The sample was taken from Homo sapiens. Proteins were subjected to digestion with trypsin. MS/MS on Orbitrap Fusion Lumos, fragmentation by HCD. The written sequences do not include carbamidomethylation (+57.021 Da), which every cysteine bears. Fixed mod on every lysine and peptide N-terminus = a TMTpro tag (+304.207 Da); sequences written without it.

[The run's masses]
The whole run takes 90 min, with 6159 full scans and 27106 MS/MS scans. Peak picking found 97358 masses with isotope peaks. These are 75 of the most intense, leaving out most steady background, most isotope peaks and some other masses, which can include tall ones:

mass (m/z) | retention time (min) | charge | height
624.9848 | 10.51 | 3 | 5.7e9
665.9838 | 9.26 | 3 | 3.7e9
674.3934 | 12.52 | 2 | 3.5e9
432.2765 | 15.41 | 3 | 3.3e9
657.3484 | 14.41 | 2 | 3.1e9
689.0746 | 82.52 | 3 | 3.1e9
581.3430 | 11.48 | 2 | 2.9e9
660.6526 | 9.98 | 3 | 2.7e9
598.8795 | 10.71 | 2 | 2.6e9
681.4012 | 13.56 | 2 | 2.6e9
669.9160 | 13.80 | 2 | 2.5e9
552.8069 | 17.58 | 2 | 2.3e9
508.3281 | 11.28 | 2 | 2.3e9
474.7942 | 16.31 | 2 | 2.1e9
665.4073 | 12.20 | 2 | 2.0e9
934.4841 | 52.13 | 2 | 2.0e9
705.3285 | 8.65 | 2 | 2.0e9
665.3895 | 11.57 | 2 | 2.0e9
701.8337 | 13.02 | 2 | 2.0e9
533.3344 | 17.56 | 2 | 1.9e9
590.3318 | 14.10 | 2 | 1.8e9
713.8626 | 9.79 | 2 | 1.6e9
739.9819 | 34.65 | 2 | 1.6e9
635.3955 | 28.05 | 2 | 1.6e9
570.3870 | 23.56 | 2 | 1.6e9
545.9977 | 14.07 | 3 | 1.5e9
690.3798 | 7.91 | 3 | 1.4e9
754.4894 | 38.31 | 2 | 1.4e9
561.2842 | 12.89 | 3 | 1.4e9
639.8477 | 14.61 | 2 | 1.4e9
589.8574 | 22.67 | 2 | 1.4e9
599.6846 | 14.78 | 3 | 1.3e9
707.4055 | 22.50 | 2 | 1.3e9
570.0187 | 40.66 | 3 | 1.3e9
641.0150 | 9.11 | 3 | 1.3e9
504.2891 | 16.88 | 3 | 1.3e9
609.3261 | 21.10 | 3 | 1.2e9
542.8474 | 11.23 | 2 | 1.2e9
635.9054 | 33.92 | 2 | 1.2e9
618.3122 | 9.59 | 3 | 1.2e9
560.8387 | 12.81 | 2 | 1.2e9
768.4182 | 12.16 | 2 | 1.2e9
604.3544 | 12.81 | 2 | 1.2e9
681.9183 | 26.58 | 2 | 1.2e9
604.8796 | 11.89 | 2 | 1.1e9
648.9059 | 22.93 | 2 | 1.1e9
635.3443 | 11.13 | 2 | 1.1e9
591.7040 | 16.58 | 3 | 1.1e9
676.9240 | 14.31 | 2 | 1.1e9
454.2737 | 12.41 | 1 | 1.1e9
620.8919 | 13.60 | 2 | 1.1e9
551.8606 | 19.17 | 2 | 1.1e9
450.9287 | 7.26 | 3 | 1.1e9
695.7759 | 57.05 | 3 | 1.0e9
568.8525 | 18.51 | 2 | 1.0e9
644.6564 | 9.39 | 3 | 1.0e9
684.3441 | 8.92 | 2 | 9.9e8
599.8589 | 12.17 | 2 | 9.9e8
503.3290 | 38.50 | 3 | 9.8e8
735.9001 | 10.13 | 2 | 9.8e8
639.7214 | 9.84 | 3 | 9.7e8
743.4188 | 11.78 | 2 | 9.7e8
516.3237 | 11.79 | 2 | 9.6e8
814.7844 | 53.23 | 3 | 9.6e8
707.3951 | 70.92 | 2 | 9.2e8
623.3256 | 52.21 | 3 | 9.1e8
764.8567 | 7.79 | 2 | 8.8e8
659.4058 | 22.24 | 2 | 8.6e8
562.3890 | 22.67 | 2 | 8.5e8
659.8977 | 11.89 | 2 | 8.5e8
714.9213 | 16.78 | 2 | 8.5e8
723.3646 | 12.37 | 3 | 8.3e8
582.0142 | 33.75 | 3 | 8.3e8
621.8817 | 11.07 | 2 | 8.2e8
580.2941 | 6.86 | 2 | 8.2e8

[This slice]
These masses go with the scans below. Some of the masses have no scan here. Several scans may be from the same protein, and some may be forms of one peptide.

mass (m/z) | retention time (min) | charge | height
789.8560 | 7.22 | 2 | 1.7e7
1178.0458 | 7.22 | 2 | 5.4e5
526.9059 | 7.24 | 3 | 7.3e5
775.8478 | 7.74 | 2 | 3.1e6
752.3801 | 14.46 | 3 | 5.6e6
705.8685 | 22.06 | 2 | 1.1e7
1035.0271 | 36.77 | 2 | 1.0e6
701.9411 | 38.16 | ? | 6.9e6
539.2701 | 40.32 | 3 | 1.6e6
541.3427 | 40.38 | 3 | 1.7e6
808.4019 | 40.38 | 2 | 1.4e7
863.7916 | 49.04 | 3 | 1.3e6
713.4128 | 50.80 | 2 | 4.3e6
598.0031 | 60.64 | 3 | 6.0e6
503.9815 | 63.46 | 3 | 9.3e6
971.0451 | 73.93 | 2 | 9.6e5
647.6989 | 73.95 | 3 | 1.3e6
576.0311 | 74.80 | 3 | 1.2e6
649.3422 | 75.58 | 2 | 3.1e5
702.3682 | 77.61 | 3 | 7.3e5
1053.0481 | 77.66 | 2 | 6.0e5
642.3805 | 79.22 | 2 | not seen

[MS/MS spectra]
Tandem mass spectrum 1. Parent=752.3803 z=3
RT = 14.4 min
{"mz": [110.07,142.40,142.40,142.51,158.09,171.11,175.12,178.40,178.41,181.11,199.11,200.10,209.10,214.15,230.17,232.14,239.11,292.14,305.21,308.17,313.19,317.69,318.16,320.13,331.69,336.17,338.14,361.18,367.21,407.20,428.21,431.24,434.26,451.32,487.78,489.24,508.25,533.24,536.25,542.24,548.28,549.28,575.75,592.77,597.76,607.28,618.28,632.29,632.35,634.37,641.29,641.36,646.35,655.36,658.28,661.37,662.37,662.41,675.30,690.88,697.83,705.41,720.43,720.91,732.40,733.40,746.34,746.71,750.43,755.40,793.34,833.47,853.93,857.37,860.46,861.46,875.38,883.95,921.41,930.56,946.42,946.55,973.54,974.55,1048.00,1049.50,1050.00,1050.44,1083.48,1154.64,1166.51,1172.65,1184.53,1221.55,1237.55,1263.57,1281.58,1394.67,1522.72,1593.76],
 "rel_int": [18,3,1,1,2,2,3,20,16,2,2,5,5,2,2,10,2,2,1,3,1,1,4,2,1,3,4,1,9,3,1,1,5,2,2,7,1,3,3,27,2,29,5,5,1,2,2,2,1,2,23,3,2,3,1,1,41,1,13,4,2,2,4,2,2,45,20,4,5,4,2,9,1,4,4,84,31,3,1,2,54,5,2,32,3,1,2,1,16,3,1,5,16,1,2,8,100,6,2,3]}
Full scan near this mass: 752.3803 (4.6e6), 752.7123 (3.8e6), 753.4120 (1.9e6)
Identified fragments:
110.07: immonium H
158.09: y1-NH3
171.11: internal PT-CO
175.12: y1
181.11: internal HA-CO
199.11: internal PT
200.10: internal AQ
209.10: internal HA
232.14: y2
239.11: internal TH
305.21: tag ion
313.19: internal IAQ
318.16: internal PTH-H2O
320.13: internal HAE-H2O
336.17: internal PTH
338.14: internal HAE
361.18: y3
407.20: internal PTHA
428.21: internal DIAQ
434.26: b1
489.24: y4
533.24: y10-H2O^2+
536.25: internal PTHAE
542.24: y10^2+
549.28: b2
592.77: y11^2+
607.28: internal PTHAEA
618.28: y5
632.29: y12-H2O^2+
634.37: a3
641.29: y12^2+
646.35: b9-H2O^2+
655.36: b9^2+
658.28: y6-NH3
662.37: b3
675.30: y6
690.88: b10^2+
697.83: y13^2+
705.41: a4
733.40: b4
746.34: y7
746.71: p-NH3^3+
755.40: b11^2+
833.47: a5
853.93: y16^2+
857.37: y8-H2O
861.46: b5
875.38: y8
883.95: b14^2+
946.42: y9
946.55: a6
974.55: b6
1083.48: y10
1154.64: b8-H2O
1166.51: y11-H2O
1172.65: b8
1184.53: y11
1263.57: y12-H2O
1281.58: y12
1394.67: y13
1522.72: y14
1593.76: y15
Match: EDIAQIPTHAEAGEQEGR (99%)
From: Zinc finger protein with KRAB and SCAN domains 4 (ZKSCAN4, Q969J2)

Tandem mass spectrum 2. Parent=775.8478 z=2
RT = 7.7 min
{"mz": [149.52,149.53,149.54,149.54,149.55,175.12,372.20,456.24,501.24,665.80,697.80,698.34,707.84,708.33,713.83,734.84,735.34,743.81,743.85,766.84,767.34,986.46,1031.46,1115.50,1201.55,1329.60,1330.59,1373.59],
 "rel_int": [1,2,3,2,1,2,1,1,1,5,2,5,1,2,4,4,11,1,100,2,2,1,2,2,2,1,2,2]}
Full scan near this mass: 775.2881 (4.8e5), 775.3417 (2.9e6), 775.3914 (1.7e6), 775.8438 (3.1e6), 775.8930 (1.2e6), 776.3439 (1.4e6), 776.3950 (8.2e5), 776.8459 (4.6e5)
Identified fragments:
175.12: y1
372.20: y3-CH4SO
501.24: y4-CH4SO
743.85: p-CH4SO^2+
766.84: p-H2O^2+
767.34: p-NH3^2+
986.46: b6
1115.50: b7
Match: EGALCEENM(ox)R + a sodium ion in place of a proton (+21.982 Da) (site open) (40%)
From: Elongation factor 2 (EEF2, P13639), if the peptide is right

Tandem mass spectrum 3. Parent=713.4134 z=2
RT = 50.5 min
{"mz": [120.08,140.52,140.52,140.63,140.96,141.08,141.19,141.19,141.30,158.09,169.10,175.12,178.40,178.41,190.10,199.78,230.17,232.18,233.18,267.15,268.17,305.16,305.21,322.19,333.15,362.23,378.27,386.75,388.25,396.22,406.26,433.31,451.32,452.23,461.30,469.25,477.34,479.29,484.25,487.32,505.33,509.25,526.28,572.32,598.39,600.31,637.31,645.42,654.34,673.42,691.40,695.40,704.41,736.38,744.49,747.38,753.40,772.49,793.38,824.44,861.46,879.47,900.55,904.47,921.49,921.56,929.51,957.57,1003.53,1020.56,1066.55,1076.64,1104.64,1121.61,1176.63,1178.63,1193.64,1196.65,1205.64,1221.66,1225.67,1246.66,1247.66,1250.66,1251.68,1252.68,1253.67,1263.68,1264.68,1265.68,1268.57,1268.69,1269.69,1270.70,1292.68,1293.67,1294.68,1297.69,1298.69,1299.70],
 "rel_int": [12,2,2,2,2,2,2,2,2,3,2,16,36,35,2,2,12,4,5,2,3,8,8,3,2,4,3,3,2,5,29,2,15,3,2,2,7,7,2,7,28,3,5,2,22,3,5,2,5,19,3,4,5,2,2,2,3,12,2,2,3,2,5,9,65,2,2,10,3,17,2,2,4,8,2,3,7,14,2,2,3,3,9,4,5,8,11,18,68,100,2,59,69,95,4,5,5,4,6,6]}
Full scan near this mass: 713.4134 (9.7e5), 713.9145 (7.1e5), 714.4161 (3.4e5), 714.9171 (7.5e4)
Identified fragments: none
Match: no peptide assigned

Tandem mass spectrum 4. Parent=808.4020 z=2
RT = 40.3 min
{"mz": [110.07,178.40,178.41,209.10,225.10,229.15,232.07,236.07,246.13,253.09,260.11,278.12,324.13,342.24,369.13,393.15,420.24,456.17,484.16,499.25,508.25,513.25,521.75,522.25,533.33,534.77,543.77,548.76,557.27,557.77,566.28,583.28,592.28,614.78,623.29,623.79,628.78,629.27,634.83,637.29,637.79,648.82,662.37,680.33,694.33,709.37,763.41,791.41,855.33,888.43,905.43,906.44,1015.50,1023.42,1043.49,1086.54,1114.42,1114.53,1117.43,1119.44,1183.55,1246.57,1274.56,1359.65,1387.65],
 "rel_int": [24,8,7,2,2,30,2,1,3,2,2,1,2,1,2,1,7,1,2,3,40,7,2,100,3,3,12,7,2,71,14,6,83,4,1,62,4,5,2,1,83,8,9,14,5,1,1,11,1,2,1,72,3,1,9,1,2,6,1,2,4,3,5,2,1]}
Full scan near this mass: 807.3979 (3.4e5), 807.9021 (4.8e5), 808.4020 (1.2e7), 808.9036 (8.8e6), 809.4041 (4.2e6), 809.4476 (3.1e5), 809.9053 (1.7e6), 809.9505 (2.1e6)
Identified fragments:
110.07: immonium H
209.10: internal HA
225.10: internal DH-CO
229.15: y2
232.07: internal AC
253.09: internal DH
324.13: internal DHA
342.24: y3
369.13: internal HAC
420.24: b1
484.16: internal DHAC
513.25: b6-H2O^2+
522.25: b6^2+
533.33: b2
548.76: b7-H2O^2+
557.77: b7^2+
628.78: b8-H2O^2+
637.79: b8^2+
662.37: b3
694.33: b9^2+
763.41: a4
791.41: b4
888.43: b5-H2O
906.44: b5
1015.50: a6
1043.49: b6
1086.54: a7
1114.53: b7
1246.57: a8
1274.56: b8
1359.65: a9
1387.65: b9
Match: DLEEDHACIPI (99%)
From: Elongation factor 2 (EEF2, P13639)

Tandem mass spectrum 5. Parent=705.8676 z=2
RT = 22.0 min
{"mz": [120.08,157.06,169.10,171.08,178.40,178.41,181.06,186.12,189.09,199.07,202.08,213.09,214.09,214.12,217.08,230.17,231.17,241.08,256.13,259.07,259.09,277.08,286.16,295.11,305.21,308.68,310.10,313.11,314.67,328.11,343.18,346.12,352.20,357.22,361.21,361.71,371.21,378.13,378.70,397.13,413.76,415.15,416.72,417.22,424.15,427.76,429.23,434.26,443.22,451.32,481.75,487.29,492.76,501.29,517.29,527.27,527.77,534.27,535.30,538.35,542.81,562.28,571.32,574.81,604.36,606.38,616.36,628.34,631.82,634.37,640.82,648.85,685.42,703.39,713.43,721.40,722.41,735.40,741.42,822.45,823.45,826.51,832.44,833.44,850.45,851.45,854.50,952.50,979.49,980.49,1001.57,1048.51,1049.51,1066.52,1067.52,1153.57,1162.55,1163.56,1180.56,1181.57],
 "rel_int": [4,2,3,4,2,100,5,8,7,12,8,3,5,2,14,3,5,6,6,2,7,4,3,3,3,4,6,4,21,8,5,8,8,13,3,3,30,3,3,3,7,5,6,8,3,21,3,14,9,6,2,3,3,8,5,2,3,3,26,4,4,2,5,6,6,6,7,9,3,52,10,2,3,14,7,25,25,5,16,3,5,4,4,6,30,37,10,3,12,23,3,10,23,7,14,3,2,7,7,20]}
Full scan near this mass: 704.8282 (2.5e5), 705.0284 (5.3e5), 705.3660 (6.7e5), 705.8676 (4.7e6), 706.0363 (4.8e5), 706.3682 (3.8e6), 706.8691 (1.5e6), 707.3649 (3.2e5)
Identified fragments:
231.17: y2
305.21: tag ion
328.11: internal SEE-H2O
346.12: internal SEE
434.26: b1
517.29: b2-H2O
535.30: b2
606.38: a3
616.36: b3-H2O
634.37: b3
703.39: b4-H2O
721.40: b4
822.45: a5
832.44: b5-H2O
850.45: b5
979.49: b6
1048.51: b7-H2O
1066.52: b7
1162.55: b8-H2O
1180.56: b8
Match: ETVSEESNVL (99%)
From: Elongation factor 2 (EEF2, P13639)

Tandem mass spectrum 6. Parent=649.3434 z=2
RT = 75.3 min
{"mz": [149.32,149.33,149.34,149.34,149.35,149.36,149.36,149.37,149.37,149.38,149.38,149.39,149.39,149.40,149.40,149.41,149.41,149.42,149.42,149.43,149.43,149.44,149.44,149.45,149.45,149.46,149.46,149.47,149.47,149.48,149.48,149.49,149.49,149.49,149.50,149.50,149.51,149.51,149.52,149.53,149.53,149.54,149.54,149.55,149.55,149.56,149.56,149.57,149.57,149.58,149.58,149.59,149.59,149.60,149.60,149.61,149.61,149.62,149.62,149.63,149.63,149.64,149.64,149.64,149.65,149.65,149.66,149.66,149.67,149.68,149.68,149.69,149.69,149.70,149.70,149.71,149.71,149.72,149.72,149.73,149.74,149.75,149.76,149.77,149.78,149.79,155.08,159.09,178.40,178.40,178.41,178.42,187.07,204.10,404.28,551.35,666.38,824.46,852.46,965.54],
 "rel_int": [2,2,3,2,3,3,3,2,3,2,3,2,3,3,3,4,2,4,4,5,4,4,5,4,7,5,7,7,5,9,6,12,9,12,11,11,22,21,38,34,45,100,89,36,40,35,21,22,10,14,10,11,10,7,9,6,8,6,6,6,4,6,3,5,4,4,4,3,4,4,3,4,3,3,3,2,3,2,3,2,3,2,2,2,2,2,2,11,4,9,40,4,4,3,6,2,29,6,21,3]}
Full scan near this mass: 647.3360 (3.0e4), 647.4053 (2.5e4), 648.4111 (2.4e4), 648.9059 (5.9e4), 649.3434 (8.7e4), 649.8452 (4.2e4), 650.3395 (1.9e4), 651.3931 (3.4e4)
Identified fragments:
159.09: immonium W
187.07: y2-NH3
204.10: y2
404.28: b1
551.35: b2
666.38: b3
824.46: a4
852.46: b4
965.54: b5
Match: VFDWIEAN (40%)
From: Eukaryotic translation initiation factor 4 gamma 1 (EIF4G1, Q04637), if the peptide is right

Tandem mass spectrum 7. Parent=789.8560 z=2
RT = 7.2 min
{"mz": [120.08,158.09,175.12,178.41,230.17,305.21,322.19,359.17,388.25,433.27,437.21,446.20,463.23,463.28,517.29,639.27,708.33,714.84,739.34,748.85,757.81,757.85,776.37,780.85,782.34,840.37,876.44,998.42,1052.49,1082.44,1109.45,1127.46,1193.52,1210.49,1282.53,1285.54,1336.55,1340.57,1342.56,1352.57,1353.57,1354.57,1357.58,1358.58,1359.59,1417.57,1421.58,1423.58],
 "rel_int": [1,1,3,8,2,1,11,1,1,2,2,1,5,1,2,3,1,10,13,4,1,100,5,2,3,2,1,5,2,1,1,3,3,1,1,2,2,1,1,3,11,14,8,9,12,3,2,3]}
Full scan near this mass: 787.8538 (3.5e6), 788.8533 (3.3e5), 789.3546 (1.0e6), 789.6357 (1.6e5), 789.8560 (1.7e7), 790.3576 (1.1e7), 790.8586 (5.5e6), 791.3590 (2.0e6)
Identified fragments:
120.08: immonium F
158.09: y1-NH3
175.12: y1
305.21: tag ion
359.17: y4-NH3
446.20: y5-NH3
463.23: y5
517.29: b2-CH4SO
739.34: y7
757.85: p-CH4SO^2+
776.37: b5-CH4SO
780.85: p-H2O^2+
840.37: b5
998.42: y10
1052.49: b7-CH4SO
1109.45: y11-H2O
1127.46: y11
Match: M(ox)EGSDFESSGGR (90%)
From: Inhibitor of growth protein 5 (ING5, Q8WYH8)

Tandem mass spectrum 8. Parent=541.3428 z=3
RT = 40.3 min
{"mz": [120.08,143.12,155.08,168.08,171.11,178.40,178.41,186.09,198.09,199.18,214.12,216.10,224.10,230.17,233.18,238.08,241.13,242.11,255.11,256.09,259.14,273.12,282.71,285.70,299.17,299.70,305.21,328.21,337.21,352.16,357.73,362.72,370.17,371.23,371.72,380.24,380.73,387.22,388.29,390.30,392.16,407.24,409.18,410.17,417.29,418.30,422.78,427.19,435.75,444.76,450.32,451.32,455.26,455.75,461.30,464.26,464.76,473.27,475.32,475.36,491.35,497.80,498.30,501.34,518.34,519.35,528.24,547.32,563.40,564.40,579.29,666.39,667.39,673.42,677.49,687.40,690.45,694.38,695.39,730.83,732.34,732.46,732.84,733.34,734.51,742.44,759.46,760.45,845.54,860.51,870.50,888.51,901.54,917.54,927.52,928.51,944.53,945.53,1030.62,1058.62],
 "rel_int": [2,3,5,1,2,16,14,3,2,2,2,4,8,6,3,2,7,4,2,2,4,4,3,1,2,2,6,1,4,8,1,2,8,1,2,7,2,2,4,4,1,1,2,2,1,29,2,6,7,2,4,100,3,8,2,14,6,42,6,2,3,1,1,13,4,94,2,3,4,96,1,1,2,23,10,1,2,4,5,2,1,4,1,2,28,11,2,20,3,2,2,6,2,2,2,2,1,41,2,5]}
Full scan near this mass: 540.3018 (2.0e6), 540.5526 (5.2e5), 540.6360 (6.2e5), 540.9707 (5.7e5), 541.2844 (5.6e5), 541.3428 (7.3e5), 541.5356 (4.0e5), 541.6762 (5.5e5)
Identified fragments:
143.12: internal GL-CO
155.08: internal PG
171.11: internal GL
186.09: internal QG
198.09: internal SQ-H2O
216.10: internal SQ
224.10: internal PGS-H2O
242.11: internal PGS
255.11: internal GSQ-H2O
273.12: internal GSQ
282.71: y2^2+
299.17: internal QGL
305.21: tag ion
370.17: internal PGSQ
390.30: a1
418.30: b1
427.19: internal PGSQG
451.32: y1
491.35: a2
501.34: b2-H2O
519.35: b2
564.40: y2
673.42: b4
677.49: y3
732.46: a5
734.51: y4
742.44: b5-H2O
760.45: b5
845.54: y5-NH3
860.51: a6
870.50: b6-H2O
888.51: b6
917.54: a7
927.52: b7-H2O
928.51: b7-NH3
945.53: b7
1030.62: a8
1058.62: b8
Match: LTPGSQGLLK (99%)
From: Zinc finger protein with KRAB and SCAN domains 4 (ZKSCAN4, Q969J2)

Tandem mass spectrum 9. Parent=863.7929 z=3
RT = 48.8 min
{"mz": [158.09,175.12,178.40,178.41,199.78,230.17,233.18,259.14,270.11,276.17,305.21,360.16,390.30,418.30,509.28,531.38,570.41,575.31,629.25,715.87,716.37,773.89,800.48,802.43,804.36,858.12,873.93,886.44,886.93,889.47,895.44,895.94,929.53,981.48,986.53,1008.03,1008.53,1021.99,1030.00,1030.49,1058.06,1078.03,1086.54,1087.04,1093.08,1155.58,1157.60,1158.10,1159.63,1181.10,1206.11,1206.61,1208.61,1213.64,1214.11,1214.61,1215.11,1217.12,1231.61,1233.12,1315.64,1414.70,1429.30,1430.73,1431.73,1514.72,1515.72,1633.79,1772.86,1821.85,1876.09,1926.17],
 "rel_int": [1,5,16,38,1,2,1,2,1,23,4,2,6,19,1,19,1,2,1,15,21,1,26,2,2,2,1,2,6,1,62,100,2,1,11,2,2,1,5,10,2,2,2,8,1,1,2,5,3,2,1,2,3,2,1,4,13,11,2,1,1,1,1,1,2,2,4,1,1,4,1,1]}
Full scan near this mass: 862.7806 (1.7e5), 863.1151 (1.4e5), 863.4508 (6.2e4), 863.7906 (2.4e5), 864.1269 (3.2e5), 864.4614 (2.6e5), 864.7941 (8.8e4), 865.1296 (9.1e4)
Identified fragments:
158.09: y1-NH3
175.12: y1
259.14: y2-NH3
270.11: internal PGD
276.17: y2
305.21: tag ion
360.16: internal DPF
390.30: a1
418.30: b1
531.38: b2
575.31: y5
629.25: internal PGDPFD
715.87: y13^2+
716.37: y13^2+ iso1
800.48: b5
802.43: b12^2+
858.12: p-NH3^3+
886.44: y16-H2O^2+
886.93: y16-NH3^2+
889.47: y8
895.44: y16^2+
895.94: y16^2+ iso1
981.48: y18^2+
986.53: y9
1008.03: b16^2+
1008.53: b16^2+ iso1
1030.00: y19^2+
1030.49: y19^2+ iso1
1078.03: y20-NH3^2+
1086.54: y20^2+
1093.08: b18^2+
1157.60: b19^2+
1158.10: b19^2+ iso1
1159.63: b8
1430.73: y13
1431.73: y13 iso1
1772.86: y16-NH3
Match: ILPGDPFDNSSRPSQVVAETR (99%)
From: Elongation factor 2 (EEF2, P13639)

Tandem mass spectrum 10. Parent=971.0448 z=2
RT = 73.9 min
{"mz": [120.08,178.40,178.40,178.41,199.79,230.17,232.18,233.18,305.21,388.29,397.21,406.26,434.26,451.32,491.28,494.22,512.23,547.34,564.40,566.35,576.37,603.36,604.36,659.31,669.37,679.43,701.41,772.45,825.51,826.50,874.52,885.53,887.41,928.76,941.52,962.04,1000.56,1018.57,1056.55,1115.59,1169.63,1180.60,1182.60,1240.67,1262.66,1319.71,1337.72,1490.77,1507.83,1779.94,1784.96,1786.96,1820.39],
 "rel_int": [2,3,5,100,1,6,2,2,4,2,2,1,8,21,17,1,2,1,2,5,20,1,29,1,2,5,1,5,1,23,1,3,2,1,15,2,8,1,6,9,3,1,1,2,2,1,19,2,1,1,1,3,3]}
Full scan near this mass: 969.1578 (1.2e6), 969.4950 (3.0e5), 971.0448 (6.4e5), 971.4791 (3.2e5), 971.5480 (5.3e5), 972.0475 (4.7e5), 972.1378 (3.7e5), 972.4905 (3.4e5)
Identified fragments:
120.08: immonium F
305.21: tag ion
397.21: internal PALD
406.26: a1
434.26: b1
451.32: y1
491.28: b2
512.23: internal PALDN(deam)
566.35: y2
576.37: a3
604.36: b3
659.31: internal PALDN(deam)F
669.37: y9^2+
679.43: y3
701.41: b4
772.45: b5
826.50: y4
885.53: b6
941.52: y5
962.04: p-H2O^2+
1000.56: b7
1056.55: y6
1115.59: b8
1169.63: y7
1240.67: y8
1262.66: b9
1319.71: y9-H2O
1337.72: y9
1490.77: b11
1507.83: y11
Match: EGIPALDN(deam)FLDK (99%)
From: Elongation factor 2 (EEF2, P13639)

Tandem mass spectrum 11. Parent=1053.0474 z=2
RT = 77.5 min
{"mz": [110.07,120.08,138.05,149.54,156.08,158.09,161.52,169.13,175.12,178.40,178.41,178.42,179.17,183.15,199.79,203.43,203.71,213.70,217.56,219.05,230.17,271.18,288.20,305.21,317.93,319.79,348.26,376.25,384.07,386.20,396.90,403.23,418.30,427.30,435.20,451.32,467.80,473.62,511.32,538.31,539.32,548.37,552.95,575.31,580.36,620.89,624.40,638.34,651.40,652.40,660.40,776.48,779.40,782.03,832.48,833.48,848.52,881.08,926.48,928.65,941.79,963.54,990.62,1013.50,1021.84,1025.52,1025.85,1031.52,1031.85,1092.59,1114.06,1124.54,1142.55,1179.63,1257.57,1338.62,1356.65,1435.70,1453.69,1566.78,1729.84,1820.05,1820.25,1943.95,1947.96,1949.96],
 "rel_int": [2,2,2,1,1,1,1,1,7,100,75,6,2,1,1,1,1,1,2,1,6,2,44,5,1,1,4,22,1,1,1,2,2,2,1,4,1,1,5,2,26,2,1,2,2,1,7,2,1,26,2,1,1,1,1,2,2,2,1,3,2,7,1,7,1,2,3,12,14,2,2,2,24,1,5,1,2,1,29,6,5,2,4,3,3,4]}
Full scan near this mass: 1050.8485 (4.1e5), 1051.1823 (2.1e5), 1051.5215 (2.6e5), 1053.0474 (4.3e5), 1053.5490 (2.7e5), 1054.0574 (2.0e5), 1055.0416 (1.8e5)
Identified fragments:
120.08: immonium F
158.09: y1-NH3
175.12: y1
271.18: y2-NH3
288.20: y2
305.21: tag ion
348.26: a1
376.25: b1
386.20: y3-NH3
403.23: y3
511.32: a2
539.32: b2
575.31: y5
624.40: a3
652.40: b3
779.40: y7
848.52: b5
926.48: y8
963.54: b6
1013.50: y9
1092.59: b7
1124.54: y10-H2O
1142.55: y10
1179.63: b8
1257.57: y11
1356.65: y12
1453.69: y13
1566.78: y14
1729.84: y15
Match: AYLPVN(deam)ESFGFTADLR (99%)
From: Elongation factor 2 (EEF2, P13639)

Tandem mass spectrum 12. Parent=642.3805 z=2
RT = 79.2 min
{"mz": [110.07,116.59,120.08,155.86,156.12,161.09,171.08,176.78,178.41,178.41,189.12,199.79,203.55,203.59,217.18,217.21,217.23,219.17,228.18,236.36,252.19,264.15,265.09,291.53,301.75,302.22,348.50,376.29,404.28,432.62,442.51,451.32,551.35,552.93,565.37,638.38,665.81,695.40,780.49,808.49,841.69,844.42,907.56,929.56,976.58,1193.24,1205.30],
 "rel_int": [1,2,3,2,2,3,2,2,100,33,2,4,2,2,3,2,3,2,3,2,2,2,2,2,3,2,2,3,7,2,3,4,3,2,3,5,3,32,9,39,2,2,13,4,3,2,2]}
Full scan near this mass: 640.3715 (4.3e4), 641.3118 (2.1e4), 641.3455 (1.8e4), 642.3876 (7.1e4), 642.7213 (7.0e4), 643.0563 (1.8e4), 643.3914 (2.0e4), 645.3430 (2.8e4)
Identified fragments:
120.08: immonium F
189.12: y2
376.29: a1
404.28: b1
551.35: b2
638.38: b3
695.40: b4
780.49: a5
808.49: b5
907.56: b6
976.58: b7-H2O
Match: VFSGLVSTGL (99%)
From: Elongation factor 2 (EEF2, P13639)

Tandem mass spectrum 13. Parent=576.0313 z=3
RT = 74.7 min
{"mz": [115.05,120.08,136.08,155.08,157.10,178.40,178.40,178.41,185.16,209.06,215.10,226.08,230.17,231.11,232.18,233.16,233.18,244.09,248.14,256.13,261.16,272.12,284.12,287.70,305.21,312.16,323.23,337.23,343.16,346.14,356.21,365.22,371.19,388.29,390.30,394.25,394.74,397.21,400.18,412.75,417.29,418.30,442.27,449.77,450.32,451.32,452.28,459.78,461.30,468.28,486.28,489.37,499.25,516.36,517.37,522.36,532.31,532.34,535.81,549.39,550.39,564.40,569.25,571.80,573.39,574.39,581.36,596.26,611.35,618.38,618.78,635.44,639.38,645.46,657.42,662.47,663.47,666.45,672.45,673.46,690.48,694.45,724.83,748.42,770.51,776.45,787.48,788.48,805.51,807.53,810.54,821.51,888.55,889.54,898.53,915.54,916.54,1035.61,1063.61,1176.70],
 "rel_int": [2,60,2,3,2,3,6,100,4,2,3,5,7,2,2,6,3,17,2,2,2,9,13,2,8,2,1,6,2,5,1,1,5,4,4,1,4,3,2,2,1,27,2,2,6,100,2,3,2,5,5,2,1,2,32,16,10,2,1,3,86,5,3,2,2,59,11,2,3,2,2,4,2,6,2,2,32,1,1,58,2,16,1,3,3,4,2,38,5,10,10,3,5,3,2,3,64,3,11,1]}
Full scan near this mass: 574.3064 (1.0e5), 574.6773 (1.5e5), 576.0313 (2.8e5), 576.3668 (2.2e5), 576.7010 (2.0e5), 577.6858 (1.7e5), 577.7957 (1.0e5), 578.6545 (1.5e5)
Identified fragments:
120.08: immonium F
157.10: internal VG
215.10: internal VD
233.16: internal FL-CO
244.09: internal DQ
261.16: internal FL
272.12: internal GVD
305.21: tag ion
343.16: internal VDQ
371.19: internal VGVD
390.30: a1
400.18: internal GVDQ
418.30: b1
451.32: y1
489.37: a2
517.37: b2
550.39: y2
574.39: b3
645.46: y3-H2O
663.47: y3
673.46: b4
788.48: b5
810.54: y4
888.55: a6
898.53: b6-H2O
916.54: b6
1035.61: y6-H2O
1063.61: b7
1176.70: b8
Match: LVGVDQFLVK (99%)
From: Elongation factor 2 (EEF2, P13639)

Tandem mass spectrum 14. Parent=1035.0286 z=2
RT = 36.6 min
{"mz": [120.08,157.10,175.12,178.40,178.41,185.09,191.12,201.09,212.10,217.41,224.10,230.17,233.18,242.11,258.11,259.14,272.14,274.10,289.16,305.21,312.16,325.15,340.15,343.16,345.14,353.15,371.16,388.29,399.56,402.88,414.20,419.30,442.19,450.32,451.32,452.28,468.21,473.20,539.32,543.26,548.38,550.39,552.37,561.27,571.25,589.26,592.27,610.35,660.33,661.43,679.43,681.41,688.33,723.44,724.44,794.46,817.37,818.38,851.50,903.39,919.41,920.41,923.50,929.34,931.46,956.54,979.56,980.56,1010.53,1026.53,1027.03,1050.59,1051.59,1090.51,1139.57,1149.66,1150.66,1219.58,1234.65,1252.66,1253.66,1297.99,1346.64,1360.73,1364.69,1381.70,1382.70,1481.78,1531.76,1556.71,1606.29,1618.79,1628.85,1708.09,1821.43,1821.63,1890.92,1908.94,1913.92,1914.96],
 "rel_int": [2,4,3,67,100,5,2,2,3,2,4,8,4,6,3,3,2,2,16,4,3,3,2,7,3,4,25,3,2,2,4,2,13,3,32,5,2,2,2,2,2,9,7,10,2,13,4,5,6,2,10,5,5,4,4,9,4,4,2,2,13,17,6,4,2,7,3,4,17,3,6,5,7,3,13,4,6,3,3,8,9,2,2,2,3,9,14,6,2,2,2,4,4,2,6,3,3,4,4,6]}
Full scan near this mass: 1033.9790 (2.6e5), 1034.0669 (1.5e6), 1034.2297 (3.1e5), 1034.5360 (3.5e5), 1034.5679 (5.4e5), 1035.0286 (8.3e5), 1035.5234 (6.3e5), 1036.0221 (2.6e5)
Identified fragments: none
Match: no reliable match

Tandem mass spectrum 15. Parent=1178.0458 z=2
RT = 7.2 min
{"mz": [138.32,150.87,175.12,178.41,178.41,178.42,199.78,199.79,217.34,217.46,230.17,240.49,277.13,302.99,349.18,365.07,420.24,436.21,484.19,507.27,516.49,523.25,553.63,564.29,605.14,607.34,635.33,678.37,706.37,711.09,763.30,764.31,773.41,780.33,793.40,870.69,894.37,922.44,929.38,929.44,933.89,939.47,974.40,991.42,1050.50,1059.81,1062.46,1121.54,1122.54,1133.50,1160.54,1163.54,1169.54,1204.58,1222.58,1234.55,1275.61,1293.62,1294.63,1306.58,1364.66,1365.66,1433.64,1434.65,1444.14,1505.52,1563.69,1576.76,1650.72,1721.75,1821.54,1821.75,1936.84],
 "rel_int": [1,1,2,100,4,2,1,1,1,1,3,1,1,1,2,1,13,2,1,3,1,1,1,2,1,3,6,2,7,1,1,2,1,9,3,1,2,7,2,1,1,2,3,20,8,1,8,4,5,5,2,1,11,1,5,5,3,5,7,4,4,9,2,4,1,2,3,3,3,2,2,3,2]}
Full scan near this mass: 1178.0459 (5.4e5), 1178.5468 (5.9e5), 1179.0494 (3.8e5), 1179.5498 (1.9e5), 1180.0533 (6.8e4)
Identified fragments:
175.12: y1
349.18: y3
420.24: b1
436.21: y4
507.27: b2
523.25: y5
564.29: b3
607.34: a4
635.33: b4
678.37: a5
706.37: b5
763.30: y7-NH3
780.33: y7
793.40: b6
894.37: y8
922.44: b7
974.40: y9-NH3
991.42: y9
1050.50: b8
1062.46: y10
1121.54: b9
1122.54: b9 iso1
1133.50: y11
1169.54: p-NH3^2+
1204.58: b10-H2O
1222.58: b10
1234.55: y12
1275.61: b11-H2O
1293.62: b11
1294.63: b11 iso1
1364.66: b12
1433.64: y14
1434.65: y14 iso1
Match: DSGAASEQATAAPNPCSSSSR (99%)
From: Lipase maturation factor 2 (LMF2, Q9BU23)

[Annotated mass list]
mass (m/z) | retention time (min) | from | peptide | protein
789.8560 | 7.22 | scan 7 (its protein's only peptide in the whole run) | M(ox)EGSDFESSGGR | ING5 (rests on one peptide)
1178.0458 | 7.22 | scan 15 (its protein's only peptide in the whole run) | DSGAASEQATAAPNPCSSSSR | LMF2 (rests on one peptide)
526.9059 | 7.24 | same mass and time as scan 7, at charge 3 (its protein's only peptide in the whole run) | M(ox)EGSDFESSGGR | ING5 (rests on one peptide)
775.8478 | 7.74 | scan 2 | EGALCEENM(ox)R plus a sodium ion in place of a proton (+21.982 Da), site not determined (only a guess) | EEF2, if the peptide is right
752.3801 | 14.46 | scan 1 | EDIAQIPTHAEAGEQEGR | ZKSCAN4
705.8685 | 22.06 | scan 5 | ETVSEESNVL | EEF2
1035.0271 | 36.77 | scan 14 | unassigned | -
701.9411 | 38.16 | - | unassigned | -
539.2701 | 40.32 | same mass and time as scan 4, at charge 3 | DLEEDHACIPI | EEF2
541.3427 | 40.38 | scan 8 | LTPGSQGLLK | ZKSCAN4
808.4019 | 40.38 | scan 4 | DLEEDHACIPI | EEF2
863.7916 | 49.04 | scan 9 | ILPGDPFDNSSRPSQVVAETR | EEF2
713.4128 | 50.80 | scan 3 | unassigned | -
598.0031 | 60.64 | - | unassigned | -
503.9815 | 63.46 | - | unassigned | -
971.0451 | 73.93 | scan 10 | EGIPALDN(deam)FLDK | EEF2
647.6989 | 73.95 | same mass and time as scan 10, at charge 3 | EGIPALDN(deam)FLDK | EEF2
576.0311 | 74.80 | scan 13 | LVGVDQFLVK | EEF2
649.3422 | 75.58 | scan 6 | VFDWIEAN (only a guess) | EIF4G1, if the peptide is right
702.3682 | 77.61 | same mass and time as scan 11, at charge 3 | AYLPVN(deam)ESFGFTADLR | EEF2
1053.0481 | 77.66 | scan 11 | AYLPVN(deam)ESFGFTADLR | EEF2
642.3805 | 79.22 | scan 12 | VFSGLVSTGL | EEF2

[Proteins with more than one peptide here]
- Scans 1 and 8: 2 peptides of Zinc finger protein with KRAB and SCAN domains 4 (ZKSCAN4, Q969J2). These scans cover residues 213-222 and 289-306 of its 545 residues.
- Scans 4, 5, 9, 10, 11, 12 and 13: 7 peptides of Elongation factor 2 (EEF2, P13639). These scans cover residues 416-425, 472-481, 560-570, 581-590, 786-801, 819-839 and 846-857 of its 858 residues. Scan 2 may belong here too.